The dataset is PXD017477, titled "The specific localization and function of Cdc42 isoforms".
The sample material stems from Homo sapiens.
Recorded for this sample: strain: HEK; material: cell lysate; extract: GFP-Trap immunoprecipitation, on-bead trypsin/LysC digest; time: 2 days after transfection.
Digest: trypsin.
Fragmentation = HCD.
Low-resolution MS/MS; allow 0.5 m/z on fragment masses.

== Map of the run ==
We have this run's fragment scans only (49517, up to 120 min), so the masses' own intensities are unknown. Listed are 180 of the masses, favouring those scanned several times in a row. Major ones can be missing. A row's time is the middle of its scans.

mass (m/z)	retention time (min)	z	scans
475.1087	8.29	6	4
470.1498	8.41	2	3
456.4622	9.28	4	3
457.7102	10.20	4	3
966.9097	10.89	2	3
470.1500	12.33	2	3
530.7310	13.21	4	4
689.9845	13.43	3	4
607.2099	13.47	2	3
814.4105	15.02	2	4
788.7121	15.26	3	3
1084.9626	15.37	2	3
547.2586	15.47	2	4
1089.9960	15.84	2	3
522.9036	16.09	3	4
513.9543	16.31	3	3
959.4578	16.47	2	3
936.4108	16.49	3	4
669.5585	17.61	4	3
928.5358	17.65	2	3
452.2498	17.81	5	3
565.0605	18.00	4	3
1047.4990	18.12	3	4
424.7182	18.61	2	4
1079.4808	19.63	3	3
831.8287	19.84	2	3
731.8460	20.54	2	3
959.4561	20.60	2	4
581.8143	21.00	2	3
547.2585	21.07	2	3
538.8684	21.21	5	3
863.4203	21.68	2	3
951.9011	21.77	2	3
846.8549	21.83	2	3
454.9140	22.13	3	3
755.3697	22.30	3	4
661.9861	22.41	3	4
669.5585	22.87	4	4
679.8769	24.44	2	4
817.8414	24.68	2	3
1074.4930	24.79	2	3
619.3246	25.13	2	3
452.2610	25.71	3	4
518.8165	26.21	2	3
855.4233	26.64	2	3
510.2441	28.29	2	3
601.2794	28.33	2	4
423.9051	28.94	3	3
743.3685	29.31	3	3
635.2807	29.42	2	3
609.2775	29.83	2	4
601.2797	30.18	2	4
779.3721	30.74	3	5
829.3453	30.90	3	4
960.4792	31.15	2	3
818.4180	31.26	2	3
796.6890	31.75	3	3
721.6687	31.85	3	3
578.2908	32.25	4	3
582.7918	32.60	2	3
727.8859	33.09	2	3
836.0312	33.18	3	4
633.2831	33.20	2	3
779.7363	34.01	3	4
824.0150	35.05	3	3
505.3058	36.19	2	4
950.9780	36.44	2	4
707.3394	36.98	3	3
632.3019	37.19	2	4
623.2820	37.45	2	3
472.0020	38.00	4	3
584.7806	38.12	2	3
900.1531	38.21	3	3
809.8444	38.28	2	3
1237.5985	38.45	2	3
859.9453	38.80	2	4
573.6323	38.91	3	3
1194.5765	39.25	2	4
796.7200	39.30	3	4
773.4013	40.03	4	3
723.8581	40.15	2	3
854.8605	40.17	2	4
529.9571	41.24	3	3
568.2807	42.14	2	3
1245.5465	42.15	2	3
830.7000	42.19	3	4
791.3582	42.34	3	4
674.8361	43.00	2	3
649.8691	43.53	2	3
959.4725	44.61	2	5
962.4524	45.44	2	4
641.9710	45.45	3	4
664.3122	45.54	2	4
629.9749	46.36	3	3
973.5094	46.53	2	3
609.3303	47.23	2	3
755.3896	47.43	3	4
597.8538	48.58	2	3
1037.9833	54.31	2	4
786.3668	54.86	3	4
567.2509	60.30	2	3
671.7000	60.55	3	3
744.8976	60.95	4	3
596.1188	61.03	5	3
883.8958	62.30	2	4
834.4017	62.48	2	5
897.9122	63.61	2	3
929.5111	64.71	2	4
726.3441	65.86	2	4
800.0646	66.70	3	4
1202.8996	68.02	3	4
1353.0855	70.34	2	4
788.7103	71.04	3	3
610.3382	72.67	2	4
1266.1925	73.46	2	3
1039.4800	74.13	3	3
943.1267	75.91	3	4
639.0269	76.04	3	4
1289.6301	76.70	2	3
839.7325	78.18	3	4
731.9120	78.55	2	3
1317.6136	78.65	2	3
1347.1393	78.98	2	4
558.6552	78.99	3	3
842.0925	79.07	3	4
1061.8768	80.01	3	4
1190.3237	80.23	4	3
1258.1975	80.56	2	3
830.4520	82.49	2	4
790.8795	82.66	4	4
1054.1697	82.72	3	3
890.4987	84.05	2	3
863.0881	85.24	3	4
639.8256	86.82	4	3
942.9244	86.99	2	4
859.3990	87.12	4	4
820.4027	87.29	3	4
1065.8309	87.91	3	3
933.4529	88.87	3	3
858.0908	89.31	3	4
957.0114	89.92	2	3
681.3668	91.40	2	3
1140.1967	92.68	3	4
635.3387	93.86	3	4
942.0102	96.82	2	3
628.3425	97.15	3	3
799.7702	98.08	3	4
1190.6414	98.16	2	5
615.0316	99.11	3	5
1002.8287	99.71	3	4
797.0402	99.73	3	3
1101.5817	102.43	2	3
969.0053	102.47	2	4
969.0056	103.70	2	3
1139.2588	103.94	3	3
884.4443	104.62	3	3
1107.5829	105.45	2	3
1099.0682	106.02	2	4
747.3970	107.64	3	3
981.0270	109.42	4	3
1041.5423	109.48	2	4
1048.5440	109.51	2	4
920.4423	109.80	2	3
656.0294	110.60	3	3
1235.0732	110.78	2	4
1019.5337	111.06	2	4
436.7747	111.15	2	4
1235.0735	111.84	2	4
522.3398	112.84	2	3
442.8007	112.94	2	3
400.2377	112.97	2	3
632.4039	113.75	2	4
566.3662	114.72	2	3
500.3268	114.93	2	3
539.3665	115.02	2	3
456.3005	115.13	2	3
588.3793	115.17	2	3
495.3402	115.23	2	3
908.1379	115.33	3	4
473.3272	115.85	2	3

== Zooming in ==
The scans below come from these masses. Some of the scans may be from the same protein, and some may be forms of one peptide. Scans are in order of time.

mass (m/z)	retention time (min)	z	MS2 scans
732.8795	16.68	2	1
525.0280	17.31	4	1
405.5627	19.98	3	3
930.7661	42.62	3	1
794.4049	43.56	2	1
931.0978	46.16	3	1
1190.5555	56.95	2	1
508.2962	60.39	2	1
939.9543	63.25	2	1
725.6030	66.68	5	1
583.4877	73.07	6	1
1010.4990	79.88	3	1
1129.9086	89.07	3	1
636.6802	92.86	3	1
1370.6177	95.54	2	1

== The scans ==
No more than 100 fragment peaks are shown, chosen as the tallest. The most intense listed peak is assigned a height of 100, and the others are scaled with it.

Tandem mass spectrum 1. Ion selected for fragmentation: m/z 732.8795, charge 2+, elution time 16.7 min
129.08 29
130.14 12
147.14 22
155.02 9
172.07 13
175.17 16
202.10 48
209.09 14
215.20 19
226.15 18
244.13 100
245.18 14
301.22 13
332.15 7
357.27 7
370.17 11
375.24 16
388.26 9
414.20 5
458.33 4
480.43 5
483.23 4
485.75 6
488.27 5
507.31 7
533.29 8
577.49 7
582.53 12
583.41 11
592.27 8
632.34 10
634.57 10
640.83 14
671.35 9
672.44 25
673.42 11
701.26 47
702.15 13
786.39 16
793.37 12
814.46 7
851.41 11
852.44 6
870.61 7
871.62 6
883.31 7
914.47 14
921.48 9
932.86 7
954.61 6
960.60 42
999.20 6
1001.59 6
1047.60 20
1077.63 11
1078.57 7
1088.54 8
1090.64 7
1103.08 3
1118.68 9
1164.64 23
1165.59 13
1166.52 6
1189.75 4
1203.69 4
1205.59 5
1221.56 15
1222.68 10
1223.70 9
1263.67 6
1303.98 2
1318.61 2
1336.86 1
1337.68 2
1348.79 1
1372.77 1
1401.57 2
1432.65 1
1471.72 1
Ion assignments: y1 147.14 | y2 244.13 | y3 375.24 | y4 488.27 | y6 672.44 | y7 786.39 | y8 914.47 | y9 1077.63 | y10 1164.64 | y11 1263.67 | y11^2 632.34 | b2 202.10 | b3 301.22 | b4 388.26 | b7 793.37 | b10 1090.64 | b11 1221.56 | b12 1318.61 | y1-18 129.08 | y2-18 226.15 | y3-18 357.27 | b4-18 370.17 | b5-18 533.29 | b11-18 1203.69 | y6 iso1 673.42 | y9 iso1 1078.57 | y10 iso1 1165.59 | b11 iso1 1222.68
Proposed sequence: SNVSYKNPSLMPK
Confidence: 0.99
Close rivals: none found

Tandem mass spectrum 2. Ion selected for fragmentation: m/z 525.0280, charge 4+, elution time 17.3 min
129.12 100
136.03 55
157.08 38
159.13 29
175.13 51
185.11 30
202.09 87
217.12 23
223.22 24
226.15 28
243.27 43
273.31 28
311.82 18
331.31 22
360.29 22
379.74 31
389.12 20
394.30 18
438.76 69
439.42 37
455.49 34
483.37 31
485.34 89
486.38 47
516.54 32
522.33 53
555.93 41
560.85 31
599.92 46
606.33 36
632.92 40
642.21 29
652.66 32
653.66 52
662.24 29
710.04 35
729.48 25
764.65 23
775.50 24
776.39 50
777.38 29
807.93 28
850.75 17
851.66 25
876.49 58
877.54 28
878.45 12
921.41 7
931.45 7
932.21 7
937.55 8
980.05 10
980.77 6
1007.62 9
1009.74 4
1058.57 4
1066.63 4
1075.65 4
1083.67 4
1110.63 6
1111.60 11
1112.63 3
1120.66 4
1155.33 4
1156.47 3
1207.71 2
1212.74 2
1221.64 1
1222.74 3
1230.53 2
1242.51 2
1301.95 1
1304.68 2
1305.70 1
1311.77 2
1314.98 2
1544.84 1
Compared with scan 1, this peptide measures about 632.34 Da heavier. Shared peaks include that scan's b2 and b11. Shifted by that mass: that scan's y2 to 876.49 (y7 here), y3 to 1007.62 (y8 here), y4 to 1120.66 (y9 here), y6 to 1304.68 (y11 here).
Ion assignments: y1 175.13 | y4 522.33 | y7 876.49 | y7^2 438.76 | y8 1007.62 | y9 1120.66 | y9^2 560.85 | y10 1207.71 | y11 1304.68 | y11^2 652.66 | y12^2 710.04 | y13^3 516.54 | y15^3 599.92 | y16^3 632.92 | b2 202.09 | b11 1221.64 | b13^3 483.37 | y1-18 157.08 | b2-17 185.11 | b6-17 662.24 | b6-18^2 331.31 | b7-18 775.50 | b7-17 776.39 | a3 273.31 | a4 360.29 | imm Y 136.03 | b7-17 iso1 777.38 | y7 iso1 877.54 | y11 iso1 1305.70
Proposed sequence: SNVSYKNPSLMPKEPHIR
Confidence: 0.99
Close rivals: none found

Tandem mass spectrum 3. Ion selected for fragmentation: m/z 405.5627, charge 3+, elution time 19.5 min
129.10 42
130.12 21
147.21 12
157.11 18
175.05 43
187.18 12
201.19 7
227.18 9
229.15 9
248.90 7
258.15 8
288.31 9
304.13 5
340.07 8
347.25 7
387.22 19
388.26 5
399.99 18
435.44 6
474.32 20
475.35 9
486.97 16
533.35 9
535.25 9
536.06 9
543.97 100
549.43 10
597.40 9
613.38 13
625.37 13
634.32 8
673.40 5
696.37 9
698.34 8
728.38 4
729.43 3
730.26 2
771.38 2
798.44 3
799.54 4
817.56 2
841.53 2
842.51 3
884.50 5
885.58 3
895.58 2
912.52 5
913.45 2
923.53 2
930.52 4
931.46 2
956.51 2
Ion assignments: y1 147.21 | y3^2 187.18 | y10^2 543.97 | b6 613.38 | b7 728.38 | b8 842.51 | a2 229.15 | y1-18 or b2^2 129.10 | parent-18^3 399.99
Proposed sequence: KKSDGPDNIIK
Confidence: 0.99
Close rivals: none found

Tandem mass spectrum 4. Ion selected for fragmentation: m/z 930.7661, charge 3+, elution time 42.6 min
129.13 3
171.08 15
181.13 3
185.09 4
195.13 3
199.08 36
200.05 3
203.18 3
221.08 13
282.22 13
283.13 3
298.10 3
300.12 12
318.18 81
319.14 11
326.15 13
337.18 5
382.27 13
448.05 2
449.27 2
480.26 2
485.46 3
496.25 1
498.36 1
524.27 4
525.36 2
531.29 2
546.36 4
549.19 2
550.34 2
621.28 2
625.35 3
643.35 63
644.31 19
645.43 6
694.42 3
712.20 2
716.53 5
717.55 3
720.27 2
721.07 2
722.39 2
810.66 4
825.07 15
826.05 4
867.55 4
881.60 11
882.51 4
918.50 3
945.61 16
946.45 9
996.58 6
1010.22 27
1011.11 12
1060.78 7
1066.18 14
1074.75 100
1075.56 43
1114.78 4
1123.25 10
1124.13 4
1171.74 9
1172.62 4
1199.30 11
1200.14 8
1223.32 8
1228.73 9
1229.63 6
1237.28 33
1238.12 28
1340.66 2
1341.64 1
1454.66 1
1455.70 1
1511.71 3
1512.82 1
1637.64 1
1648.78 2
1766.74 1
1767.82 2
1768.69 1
Ion assignments: y2 221.08 | y3 318.18 | y4 449.27 | y5 546.36 | y6 643.35 | b4 382.27 | b6 550.34 | b7 621.28 | b8 722.39 | b11 996.58 | b15 1340.66 | b16 1454.66 | b17 1511.71 | b18 1648.78 | b18^2 825.07 | b19^2 881.60 | b20^2 945.61 | b21^2 1010.22 | b22^2 1074.75 | b23^2 1123.25 | b24^2 1171.74 | b25^2 1237.28 | y2-18 203.18 | y3-18 300.12 | y6-18 625.35 | a8 694.42 | y6 iso1 644.31 | b15 iso1 1341.64 | b16 iso1 1455.70 | b17 iso1 1512.82
Proposed sequence: KGPVPAATNGCTGDANGHLQEEPPMPTT
Confidence: 0.90
Close rivals: none found

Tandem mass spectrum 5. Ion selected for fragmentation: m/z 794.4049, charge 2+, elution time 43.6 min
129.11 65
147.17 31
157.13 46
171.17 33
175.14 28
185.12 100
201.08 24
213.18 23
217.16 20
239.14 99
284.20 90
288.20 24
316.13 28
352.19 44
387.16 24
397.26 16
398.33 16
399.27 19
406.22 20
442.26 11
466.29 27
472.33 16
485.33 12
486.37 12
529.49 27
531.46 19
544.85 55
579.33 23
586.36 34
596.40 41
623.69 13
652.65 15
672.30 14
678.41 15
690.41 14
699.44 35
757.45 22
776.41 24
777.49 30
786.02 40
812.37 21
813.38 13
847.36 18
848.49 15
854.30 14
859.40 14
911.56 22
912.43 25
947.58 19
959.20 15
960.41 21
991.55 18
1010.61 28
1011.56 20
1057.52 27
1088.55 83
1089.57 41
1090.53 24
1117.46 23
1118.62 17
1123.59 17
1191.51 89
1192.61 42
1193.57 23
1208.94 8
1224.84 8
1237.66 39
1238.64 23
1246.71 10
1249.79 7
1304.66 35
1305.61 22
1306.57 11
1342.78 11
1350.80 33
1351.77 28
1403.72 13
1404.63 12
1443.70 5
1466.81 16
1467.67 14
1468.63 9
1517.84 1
Ion assignments: y1 175.14 | y4 531.46 | y8 991.55 | y9 1088.55 | y9^2 544.85 | y10 1191.51 | y10^2 596.40 | y11 1304.66 | y12 1403.72 | b2 185.12 | b3 284.20 | b4 397.26 | b10 1057.52 | y6-18 757.45 | b6-18 579.33 | a5 472.33 | a2 or y1-18 157.13 | y9 iso1 1089.57 | y10 iso1 1192.61 | y11 iso1 1305.61 | y12 iso1 1404.63
Proposed sequence: AIVICPTDEDLKDR
Confidence: 0.90
Close rivals: none found

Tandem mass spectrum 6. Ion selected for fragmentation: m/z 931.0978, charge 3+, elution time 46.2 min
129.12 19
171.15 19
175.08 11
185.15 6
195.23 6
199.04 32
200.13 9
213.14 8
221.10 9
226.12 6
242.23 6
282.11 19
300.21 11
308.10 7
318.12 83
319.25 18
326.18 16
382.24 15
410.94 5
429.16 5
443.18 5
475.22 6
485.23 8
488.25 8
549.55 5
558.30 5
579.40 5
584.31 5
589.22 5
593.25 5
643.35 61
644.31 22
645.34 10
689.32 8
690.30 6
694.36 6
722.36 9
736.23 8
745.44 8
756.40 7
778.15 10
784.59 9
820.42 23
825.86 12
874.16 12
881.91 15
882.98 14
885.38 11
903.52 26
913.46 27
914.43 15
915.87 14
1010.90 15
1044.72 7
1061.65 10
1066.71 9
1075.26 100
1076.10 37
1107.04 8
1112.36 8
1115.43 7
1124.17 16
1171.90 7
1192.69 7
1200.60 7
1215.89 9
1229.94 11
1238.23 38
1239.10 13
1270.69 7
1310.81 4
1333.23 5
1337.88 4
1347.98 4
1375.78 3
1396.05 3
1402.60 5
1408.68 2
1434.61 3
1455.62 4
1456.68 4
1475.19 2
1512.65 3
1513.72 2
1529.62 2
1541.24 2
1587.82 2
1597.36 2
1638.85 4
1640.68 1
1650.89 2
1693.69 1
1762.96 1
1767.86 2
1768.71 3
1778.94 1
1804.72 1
Against scan 4, this peptide measures about 1.00 Da heavier. Recurring here: scan 4's b4, b8, b19^2, b24^2, y2, y3 and y6.
Ion assignments: y2 221.10 | y3 318.12 | y6 643.35 | y16 1693.69 | b4 382.24 | b8 722.36 | b14 1270.69 | b16 1455.62 | b17 1512.65 | b19 1762.96 | b19^2 881.91 | b21^2 1010.90 | b22^2 1075.26 | b24^2 1171.90 | y3-18 300.21 | b9-17 820.42 | b18^2 or b25^3 825.86 | y6 iso1 644.31 | b16 iso1 1456.68 | b17 iso1 1513.72
Proposed sequence: KGPVPAATN[+0.9840]GCTGDANGHLQEEPPMPTT
Confidence: 0.80
Close rivals: KGPVPAATNGCTGDAN[+0.9840]GHLQEEPPMPTT 0.05
The site of the modification is ambiguous.

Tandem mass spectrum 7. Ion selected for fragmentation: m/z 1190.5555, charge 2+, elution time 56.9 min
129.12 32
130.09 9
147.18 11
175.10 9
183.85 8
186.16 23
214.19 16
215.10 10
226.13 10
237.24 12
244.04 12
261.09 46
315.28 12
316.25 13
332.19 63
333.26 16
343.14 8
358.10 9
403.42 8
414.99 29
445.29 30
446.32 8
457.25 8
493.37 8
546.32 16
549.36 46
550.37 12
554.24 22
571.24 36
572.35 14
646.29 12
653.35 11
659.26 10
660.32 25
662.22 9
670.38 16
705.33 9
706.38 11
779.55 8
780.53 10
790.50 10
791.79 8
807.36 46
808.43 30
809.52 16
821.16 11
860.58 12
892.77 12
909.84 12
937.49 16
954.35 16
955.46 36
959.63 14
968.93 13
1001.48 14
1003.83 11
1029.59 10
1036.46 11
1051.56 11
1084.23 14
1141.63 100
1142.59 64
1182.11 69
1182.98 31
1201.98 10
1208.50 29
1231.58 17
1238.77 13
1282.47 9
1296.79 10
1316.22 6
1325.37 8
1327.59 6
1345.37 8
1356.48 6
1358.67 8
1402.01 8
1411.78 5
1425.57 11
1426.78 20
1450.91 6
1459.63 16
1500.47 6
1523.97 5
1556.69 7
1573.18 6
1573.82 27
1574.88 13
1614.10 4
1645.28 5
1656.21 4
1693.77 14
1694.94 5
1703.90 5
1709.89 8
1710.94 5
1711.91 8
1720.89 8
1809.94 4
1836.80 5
Ion assignments: y1 147.18 | y2 261.09 | y3 332.19 | y4 445.29 | y5 546.32 | y6 660.32 | y9 1036.46 | y12 1426.78 | y15 1809.94 | y18^2 1084.23 | b2 214.19 | b5 571.24 | b6 670.38 | b8 954.35 | b12 1459.63 | y1-18 129.12 | y2-17 244.04 | y14-17 1693.77 | b5-17 554.24 | b6-17 653.35 | b8-17 937.49 | b11-17 1327.59 | a2 186.16 | y7-17 or b7-17 790.50 | b7 or y7 807.36 | y4 iso1 446.32 | b5 iso1 572.35 | y14-17 iso1 1694.94
Proposed sequence: NVNNEVHFFENN(+0.98)NFNTIANK
Confidence: 0.15
Close rivals: NVNNEVHFFENNNFN(+0.98)TIANK 0.10; NVNNEVHFFENNN(+0.98)FNTIANK 0.10; N(+0.98)VNNEVHFFENNNFNTIANK 0.10
The site of the modification is ambiguous.

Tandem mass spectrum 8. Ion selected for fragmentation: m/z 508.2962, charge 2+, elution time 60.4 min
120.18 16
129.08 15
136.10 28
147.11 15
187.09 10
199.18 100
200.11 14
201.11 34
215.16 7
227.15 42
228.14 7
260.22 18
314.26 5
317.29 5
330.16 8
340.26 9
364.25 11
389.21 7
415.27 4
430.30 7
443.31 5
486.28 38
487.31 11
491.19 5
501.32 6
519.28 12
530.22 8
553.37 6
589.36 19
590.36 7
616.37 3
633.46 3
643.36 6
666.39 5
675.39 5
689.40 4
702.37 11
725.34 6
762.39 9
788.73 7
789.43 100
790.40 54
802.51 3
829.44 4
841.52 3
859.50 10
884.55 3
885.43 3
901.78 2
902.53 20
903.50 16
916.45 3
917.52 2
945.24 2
Ion assignments: y1 147.11 | y2 260.22 | y3 389.21 | y4 486.28 | y5 589.36 | y6 702.37 | y7 789.43 | y8 902.53 | b2 227.15 | b3 314.26 | b5 530.22 | y1-18 129.08 | y8-18 884.55 | a2 199.18 | a8 841.52 | y4 iso1 487.31 | y5 iso1 590.36 | y7 iso1 790.40
Proposed sequence: ILSLCPEIK
Confidence: 0.90
Close rivals: none found

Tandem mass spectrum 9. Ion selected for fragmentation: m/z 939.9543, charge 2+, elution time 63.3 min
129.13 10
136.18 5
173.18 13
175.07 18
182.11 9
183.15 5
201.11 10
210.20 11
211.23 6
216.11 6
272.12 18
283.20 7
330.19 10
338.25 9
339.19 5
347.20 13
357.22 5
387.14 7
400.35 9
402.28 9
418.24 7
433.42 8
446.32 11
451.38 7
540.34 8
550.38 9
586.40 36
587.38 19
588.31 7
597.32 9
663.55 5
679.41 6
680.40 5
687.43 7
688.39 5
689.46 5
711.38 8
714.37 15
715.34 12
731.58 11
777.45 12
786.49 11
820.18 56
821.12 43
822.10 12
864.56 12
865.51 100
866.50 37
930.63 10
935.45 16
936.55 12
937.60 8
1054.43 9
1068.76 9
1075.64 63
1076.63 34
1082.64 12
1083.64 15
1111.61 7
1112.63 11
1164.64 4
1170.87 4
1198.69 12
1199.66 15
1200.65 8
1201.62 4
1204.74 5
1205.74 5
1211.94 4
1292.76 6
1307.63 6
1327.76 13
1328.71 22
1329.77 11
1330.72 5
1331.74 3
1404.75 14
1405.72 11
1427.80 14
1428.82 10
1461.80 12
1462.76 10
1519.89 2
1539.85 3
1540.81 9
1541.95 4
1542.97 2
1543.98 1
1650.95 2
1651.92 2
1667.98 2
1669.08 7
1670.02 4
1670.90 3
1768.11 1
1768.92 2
Ion assignments: y3 400.35 | y6 711.38 | y8 865.51 | y10 1075.64 | y11 1204.74 | y12 1307.63 | y13 1404.75 | y14 1461.80 | y14^2 731.58 | b4 418.24 | b11 1111.61 | y5-17 597.32 | a2 or y1 175.07 | b3-18 or y2 272.12 | y8 iso1 866.50 | y10 iso1 1076.63 | y13 iso1 1405.72 | y14 iso1 1462.76
Proposed sequence: DSSQGPCEPLPGPLTQPR
Confidence: 0.90
Close rivals: none found

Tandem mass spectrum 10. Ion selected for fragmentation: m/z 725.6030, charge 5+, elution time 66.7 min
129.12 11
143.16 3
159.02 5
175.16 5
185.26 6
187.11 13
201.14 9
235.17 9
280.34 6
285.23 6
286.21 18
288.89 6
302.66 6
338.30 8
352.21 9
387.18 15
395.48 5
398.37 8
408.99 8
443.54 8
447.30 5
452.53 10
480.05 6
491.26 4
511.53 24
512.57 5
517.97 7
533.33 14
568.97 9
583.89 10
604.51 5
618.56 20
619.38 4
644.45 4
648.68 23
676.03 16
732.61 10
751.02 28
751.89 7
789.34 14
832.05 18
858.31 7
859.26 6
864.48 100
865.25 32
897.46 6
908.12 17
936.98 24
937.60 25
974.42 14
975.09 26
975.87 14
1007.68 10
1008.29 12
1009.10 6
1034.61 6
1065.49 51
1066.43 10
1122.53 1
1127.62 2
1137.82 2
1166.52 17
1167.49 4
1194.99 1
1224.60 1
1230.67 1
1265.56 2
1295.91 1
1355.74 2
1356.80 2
Ion assignments: y1 175.16 | y4^2 285.23 | y6^2 398.37 | y8^2 511.53 | y9^2 568.97 | y10^2 618.56 | y11^2 676.03 | y12^2 732.61 | y17^2 974.42 | y19^3 751.02 | y21^3 832.05 | y22^3 864.48 | y23^3 908.12 | y24^3 936.98 | y26^3 1007.68 | b2^2 129.12 | b4 491.26 | b5 604.51 | b5^2 302.66 | b6^2 352.21 | b7^2 408.99 | b8^2 452.53 | b9 1034.61 | b9^2 517.97 | b16^2 937.60 | y20^3 or y13^2 789.34
Proposed sequence: KKPHIVISMPQDFRPVSSIIDVDILPETHRR
Confidence: 0.99
Close rivals: none found

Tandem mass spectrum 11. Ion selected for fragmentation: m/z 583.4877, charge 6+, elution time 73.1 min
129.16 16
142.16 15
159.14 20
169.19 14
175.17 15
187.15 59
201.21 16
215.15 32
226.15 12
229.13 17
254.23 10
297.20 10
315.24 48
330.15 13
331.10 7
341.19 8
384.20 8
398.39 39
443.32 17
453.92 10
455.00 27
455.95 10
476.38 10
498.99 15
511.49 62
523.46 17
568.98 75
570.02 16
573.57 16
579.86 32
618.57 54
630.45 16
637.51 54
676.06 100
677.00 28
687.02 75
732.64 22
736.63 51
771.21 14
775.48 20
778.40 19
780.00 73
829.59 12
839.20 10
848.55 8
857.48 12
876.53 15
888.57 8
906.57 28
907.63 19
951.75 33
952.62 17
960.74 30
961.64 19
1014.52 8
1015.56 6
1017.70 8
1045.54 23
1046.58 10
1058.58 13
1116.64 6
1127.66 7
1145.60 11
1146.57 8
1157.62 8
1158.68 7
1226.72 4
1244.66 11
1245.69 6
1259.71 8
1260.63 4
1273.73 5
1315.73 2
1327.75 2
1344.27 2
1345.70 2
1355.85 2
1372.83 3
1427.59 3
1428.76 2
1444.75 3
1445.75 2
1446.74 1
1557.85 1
Compared with scan 10, the neutral mass is about 128.10 Da lighter. Recurring here: scan 10's y1, y6^2, y8^2, y10^2, y11^2 and y12^2. Moved by the same mass, divided by the ion's charge: that scan's b5 to 476.38 (b4 here), b9 to 906.57 (b8 here), b9^2 to 453.92 (b8^2 here).
Ion assignments: y1 175.17 | y6^2 398.39 | y7^2 455.00 | y8^2 511.49 | y10^2 618.57 | y11^2 676.06 | y12^2 732.64 | y27^3 1045.54 | b2 226.15 | b4 476.38 | b7 775.48 | b8 906.57 | b8^2 453.92 | b17^2 960.74 | y6-17 778.40 | y19-18^2 1116.64 | b8-18 888.57 | b17-18^2 951.75 | y9^2 or y4 568.98 | b8 iso1 907.63
Proposed sequence: KPHIVISMPQDFRPVSSIIDVDILPETHRR
Confidence: 0.99
Close rivals: none found

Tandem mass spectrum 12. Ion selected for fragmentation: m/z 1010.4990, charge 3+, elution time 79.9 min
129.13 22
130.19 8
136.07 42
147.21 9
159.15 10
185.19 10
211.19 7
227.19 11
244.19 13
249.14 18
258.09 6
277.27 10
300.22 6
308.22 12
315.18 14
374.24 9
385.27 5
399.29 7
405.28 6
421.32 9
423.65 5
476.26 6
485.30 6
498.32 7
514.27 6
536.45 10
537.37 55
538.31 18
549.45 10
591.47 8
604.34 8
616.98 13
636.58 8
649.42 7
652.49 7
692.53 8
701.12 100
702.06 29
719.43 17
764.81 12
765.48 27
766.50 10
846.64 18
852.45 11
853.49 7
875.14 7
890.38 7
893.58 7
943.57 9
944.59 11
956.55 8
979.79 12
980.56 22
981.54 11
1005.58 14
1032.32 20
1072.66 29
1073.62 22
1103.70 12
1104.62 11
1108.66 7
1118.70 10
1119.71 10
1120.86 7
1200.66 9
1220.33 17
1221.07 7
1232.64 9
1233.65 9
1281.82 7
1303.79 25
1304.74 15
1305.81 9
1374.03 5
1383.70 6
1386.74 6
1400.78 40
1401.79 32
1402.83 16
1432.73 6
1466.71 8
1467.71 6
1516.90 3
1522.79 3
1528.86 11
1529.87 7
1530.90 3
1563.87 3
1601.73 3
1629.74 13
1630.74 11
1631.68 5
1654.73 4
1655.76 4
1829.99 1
Ion assignments: y1 147.21 | y3 374.24 | y4 537.37 | y7 765.48 | y8 852.45 | y9 980.56 | y12 1303.79 | y12^2 652.49 | y13 1400.78 | y13^2 701.12 | y14 1563.87 | b3 405.28 | b4 476.26 | b6 604.34 | b7 719.43 | b11 1103.70 | b12 1232.64 | b12^2 616.98 | b14 1466.71 | b15 1629.74 | y1-18 129.13 | y13-17 1383.70 | imm Y 136.07 | y4 iso1 538.31 | y7 iso1 766.50 | y8 iso1 853.49 | y9 iso1 981.54 | y12 iso1 1304.74 | y13 iso1 1401.79 | b14 iso1 1467.71 | b15 iso1 1630.74
Proposed sequence: KYLAGADPSTVEMCYPPIIQSGGNYNLK
Confidence: 0.90
Close rivals: none found

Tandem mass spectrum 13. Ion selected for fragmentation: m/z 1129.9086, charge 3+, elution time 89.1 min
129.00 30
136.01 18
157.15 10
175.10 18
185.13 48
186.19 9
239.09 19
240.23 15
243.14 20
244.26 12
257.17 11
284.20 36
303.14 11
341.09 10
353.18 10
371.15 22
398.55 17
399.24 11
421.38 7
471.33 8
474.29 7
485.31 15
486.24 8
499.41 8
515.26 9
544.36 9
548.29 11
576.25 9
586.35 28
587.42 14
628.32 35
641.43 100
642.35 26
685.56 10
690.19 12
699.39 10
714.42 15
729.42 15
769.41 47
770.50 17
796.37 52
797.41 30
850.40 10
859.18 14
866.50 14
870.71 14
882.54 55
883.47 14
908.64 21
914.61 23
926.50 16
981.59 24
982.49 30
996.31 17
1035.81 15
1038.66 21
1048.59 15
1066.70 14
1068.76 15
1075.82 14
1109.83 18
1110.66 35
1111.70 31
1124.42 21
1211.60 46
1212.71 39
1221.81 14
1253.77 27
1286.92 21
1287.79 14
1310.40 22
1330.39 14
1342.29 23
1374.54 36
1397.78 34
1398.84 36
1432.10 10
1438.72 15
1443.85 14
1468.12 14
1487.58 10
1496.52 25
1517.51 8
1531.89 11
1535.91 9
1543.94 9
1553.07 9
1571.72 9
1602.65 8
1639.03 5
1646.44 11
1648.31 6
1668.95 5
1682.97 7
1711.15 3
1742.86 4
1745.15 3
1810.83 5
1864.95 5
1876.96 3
Ion assignments: y1 175.10 | y2 303.14 | y4 544.36 | y5 641.43 | y6 769.41 | y7 882.54 | y8 981.59 | y9 1110.66 | y10 1211.60 | y11 1397.78 | y11^2 699.39 | y21^2 1330.39 | y24^2 1468.12 | y25^2 1496.52 | y26^2 1553.07 | y26^3 1035.81 | y27^2 1602.65 | y27^3 1068.76 | b2 185.13 | b3 284.20 | b8 729.42 | b9 866.50 | b10^2 499.41 | b15 1571.72 | b16^2 850.40 | b17^2 914.61 | b18^2 996.31 | b22^2 1253.77 | b23^2 1310.40 | b24^2 1374.54 | b16-17 1682.97 | b17-17 1810.83 | a2 or y1-18 157.15 | imm Y 136.01 | y5 iso1 642.35 | y6 iso1 770.50 | y7 iso1 883.47 | y9 iso1 1111.70 | y10 iso1 1212.71 | y11 iso1 1398.84
Proposed sequence: ALVLGGFAHMDTETKQQYWTEVLQPLQQR
Confidence: 0.99
Close rivals: none found

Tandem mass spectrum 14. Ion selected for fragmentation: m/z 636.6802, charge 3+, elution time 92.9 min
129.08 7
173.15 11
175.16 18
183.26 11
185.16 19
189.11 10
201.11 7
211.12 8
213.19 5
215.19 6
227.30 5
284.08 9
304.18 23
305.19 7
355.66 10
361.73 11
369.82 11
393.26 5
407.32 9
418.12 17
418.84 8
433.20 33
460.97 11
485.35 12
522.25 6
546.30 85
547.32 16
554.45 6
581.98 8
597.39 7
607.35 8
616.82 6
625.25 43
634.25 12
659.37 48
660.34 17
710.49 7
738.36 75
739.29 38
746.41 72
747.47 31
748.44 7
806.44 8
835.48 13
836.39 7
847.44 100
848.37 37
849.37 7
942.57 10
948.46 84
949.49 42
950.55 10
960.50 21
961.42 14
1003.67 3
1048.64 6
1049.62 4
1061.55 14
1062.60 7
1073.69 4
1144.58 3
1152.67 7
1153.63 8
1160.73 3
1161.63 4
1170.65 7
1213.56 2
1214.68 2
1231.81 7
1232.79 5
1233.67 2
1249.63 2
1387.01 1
Ion assignments: y1 175.16 | y2 304.18 | y3 433.20 | y4 546.30 | y5 659.37 | y6 746.41 | y7 847.44 | y8 960.50 | y9 1073.69 | y10 1170.65 | b2 185.16 | b5 522.25 | b6 625.25 | b7 738.36 | b7^2 369.82 | b8 835.48 | b8^2 418.12 | b9 948.46 | b10 1061.55 | b11^2 581.98 | b12 1249.63 | y8-18 942.57 | y10-18 1152.67 | y10-17 1153.63 | b6-18 607.35 | b11-18 1144.58 | y4 iso1 547.32 | y5 iso1 660.34 | b7 iso1 739.29 | y6 iso1 747.47 | b8 iso1 836.39 | y7 iso1 848.37 | b9 iso1 949.49 | y8 iso1 961.42 | b10 iso1 1062.60
Proposed sequence: IAAEHCIPLLTSLLEER
Confidence: 0.90
Close rivals: none found

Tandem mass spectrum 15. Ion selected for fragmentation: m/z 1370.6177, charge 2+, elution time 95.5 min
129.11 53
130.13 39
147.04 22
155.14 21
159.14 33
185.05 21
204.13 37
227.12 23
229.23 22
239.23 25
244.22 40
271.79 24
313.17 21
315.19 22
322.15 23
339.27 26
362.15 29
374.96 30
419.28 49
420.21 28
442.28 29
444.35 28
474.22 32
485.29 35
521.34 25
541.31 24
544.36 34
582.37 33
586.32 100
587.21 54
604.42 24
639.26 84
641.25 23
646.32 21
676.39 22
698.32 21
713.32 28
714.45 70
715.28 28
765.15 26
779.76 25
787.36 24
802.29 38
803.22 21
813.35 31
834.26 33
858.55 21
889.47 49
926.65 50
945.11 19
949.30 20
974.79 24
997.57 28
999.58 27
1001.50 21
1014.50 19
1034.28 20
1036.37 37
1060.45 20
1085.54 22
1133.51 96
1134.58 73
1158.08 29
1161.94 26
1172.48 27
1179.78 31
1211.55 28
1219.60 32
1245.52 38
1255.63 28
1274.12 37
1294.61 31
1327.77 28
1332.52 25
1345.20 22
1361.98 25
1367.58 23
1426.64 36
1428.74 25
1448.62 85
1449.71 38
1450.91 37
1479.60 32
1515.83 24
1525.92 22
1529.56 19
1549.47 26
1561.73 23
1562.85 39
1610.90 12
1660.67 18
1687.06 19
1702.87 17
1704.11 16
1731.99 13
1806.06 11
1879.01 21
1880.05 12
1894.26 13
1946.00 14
Ion assignments: y1 147.04 | y2 204.13 | y4 362.15 | y5 419.28 | y6 582.37 | y7 639.26 | y8 802.29 | y9 889.47 | y10 1036.37 | y11 1133.51 | y14 1448.62 | y15 1561.73 | b4 444.35 | b9 949.30 | y1-18 129.11 | b3-18 339.27 | imm W 159.14 | y8 iso1 803.22 | y11 iso1 1134.58 | y14 iso1 1449.71
Proposed sequence: IGWSLDSCSTQLGEEPFSYGYGGTGK isolated at M+1
Confidence: 0.90
Close rivals: none found

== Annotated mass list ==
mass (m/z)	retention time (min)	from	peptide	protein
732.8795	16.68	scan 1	SNVSYKNPSLMPK	SUPT16H
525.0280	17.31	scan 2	SNVSYKNPSLMPKEPHIR	SUPT16H
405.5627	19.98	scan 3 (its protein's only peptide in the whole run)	KKSDGPDNIIK	PIEZO2 (rests on one peptide)
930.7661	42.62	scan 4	KGPVPAATNGCTGDANGHLQEEPPMPTT	ISYNA1
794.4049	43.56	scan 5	AIVICPTDEDLKDR	HNRNPUL1
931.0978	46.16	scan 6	KGPVPAATN[+0.9840]GCTGDANGHLQEEPPMPTT (site uncertain)	ISYNA1
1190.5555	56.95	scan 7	NVNNEVHFFENN(+0.98)NFNTIANK (only a guess)	EIF2A, if the peptide is right
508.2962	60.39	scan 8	ILSLCPEIK	PLPBP
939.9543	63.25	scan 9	DSSQGPCEPLPGPLTQPR	SEC16A
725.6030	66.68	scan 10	KKPHIVISMPQDFRPVSSIIDVDILPETHRR	PARD6B
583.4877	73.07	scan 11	KPHIVISMPQDFRPVSSIIDVDILPETHRR	PARD6B
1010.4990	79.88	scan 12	KYLAGADPSTVEMCYPPIIQSGGNYNLK	SUPT16H
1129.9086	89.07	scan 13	ALVLGGFAHMDTETKQQYWTEVLQPLQQR	XPO4
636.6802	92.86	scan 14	IAAEHCIPLLTSLLEER	XPO4
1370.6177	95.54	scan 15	IGWSLDSCSTQLGEEPFSYGYGGTGK isolated at M+1	HNRNPUL1

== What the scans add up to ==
- Scans 1, 2 and 12: 3 peptides of FACT complex subunit SPT16 (SUPT16H, Q9Y5B9). These scans cover residues 229-256 and 508-525 of its 1047 residues.
- Scans 5 and 15: 2 peptides of Heterogeneous nuclear ribonucleoprotein U-like protein 1 (HNRNPUL1, Q9BUJ2). These scans cover residues 284-309 and 528-541 of its 856 residues.
- Scans 10 and 11: 2 peptides of Partitioning defective 6 homolog beta (PARD6B, Q9BYG5). These scans cover residues 127-157 of its 372 residues.
- Scans 13 and 14: 2 peptides of Exportin-4 (XPO4, Q9C0E2). These scans cover residues 487-503 and 754-782 of its 1151 residues.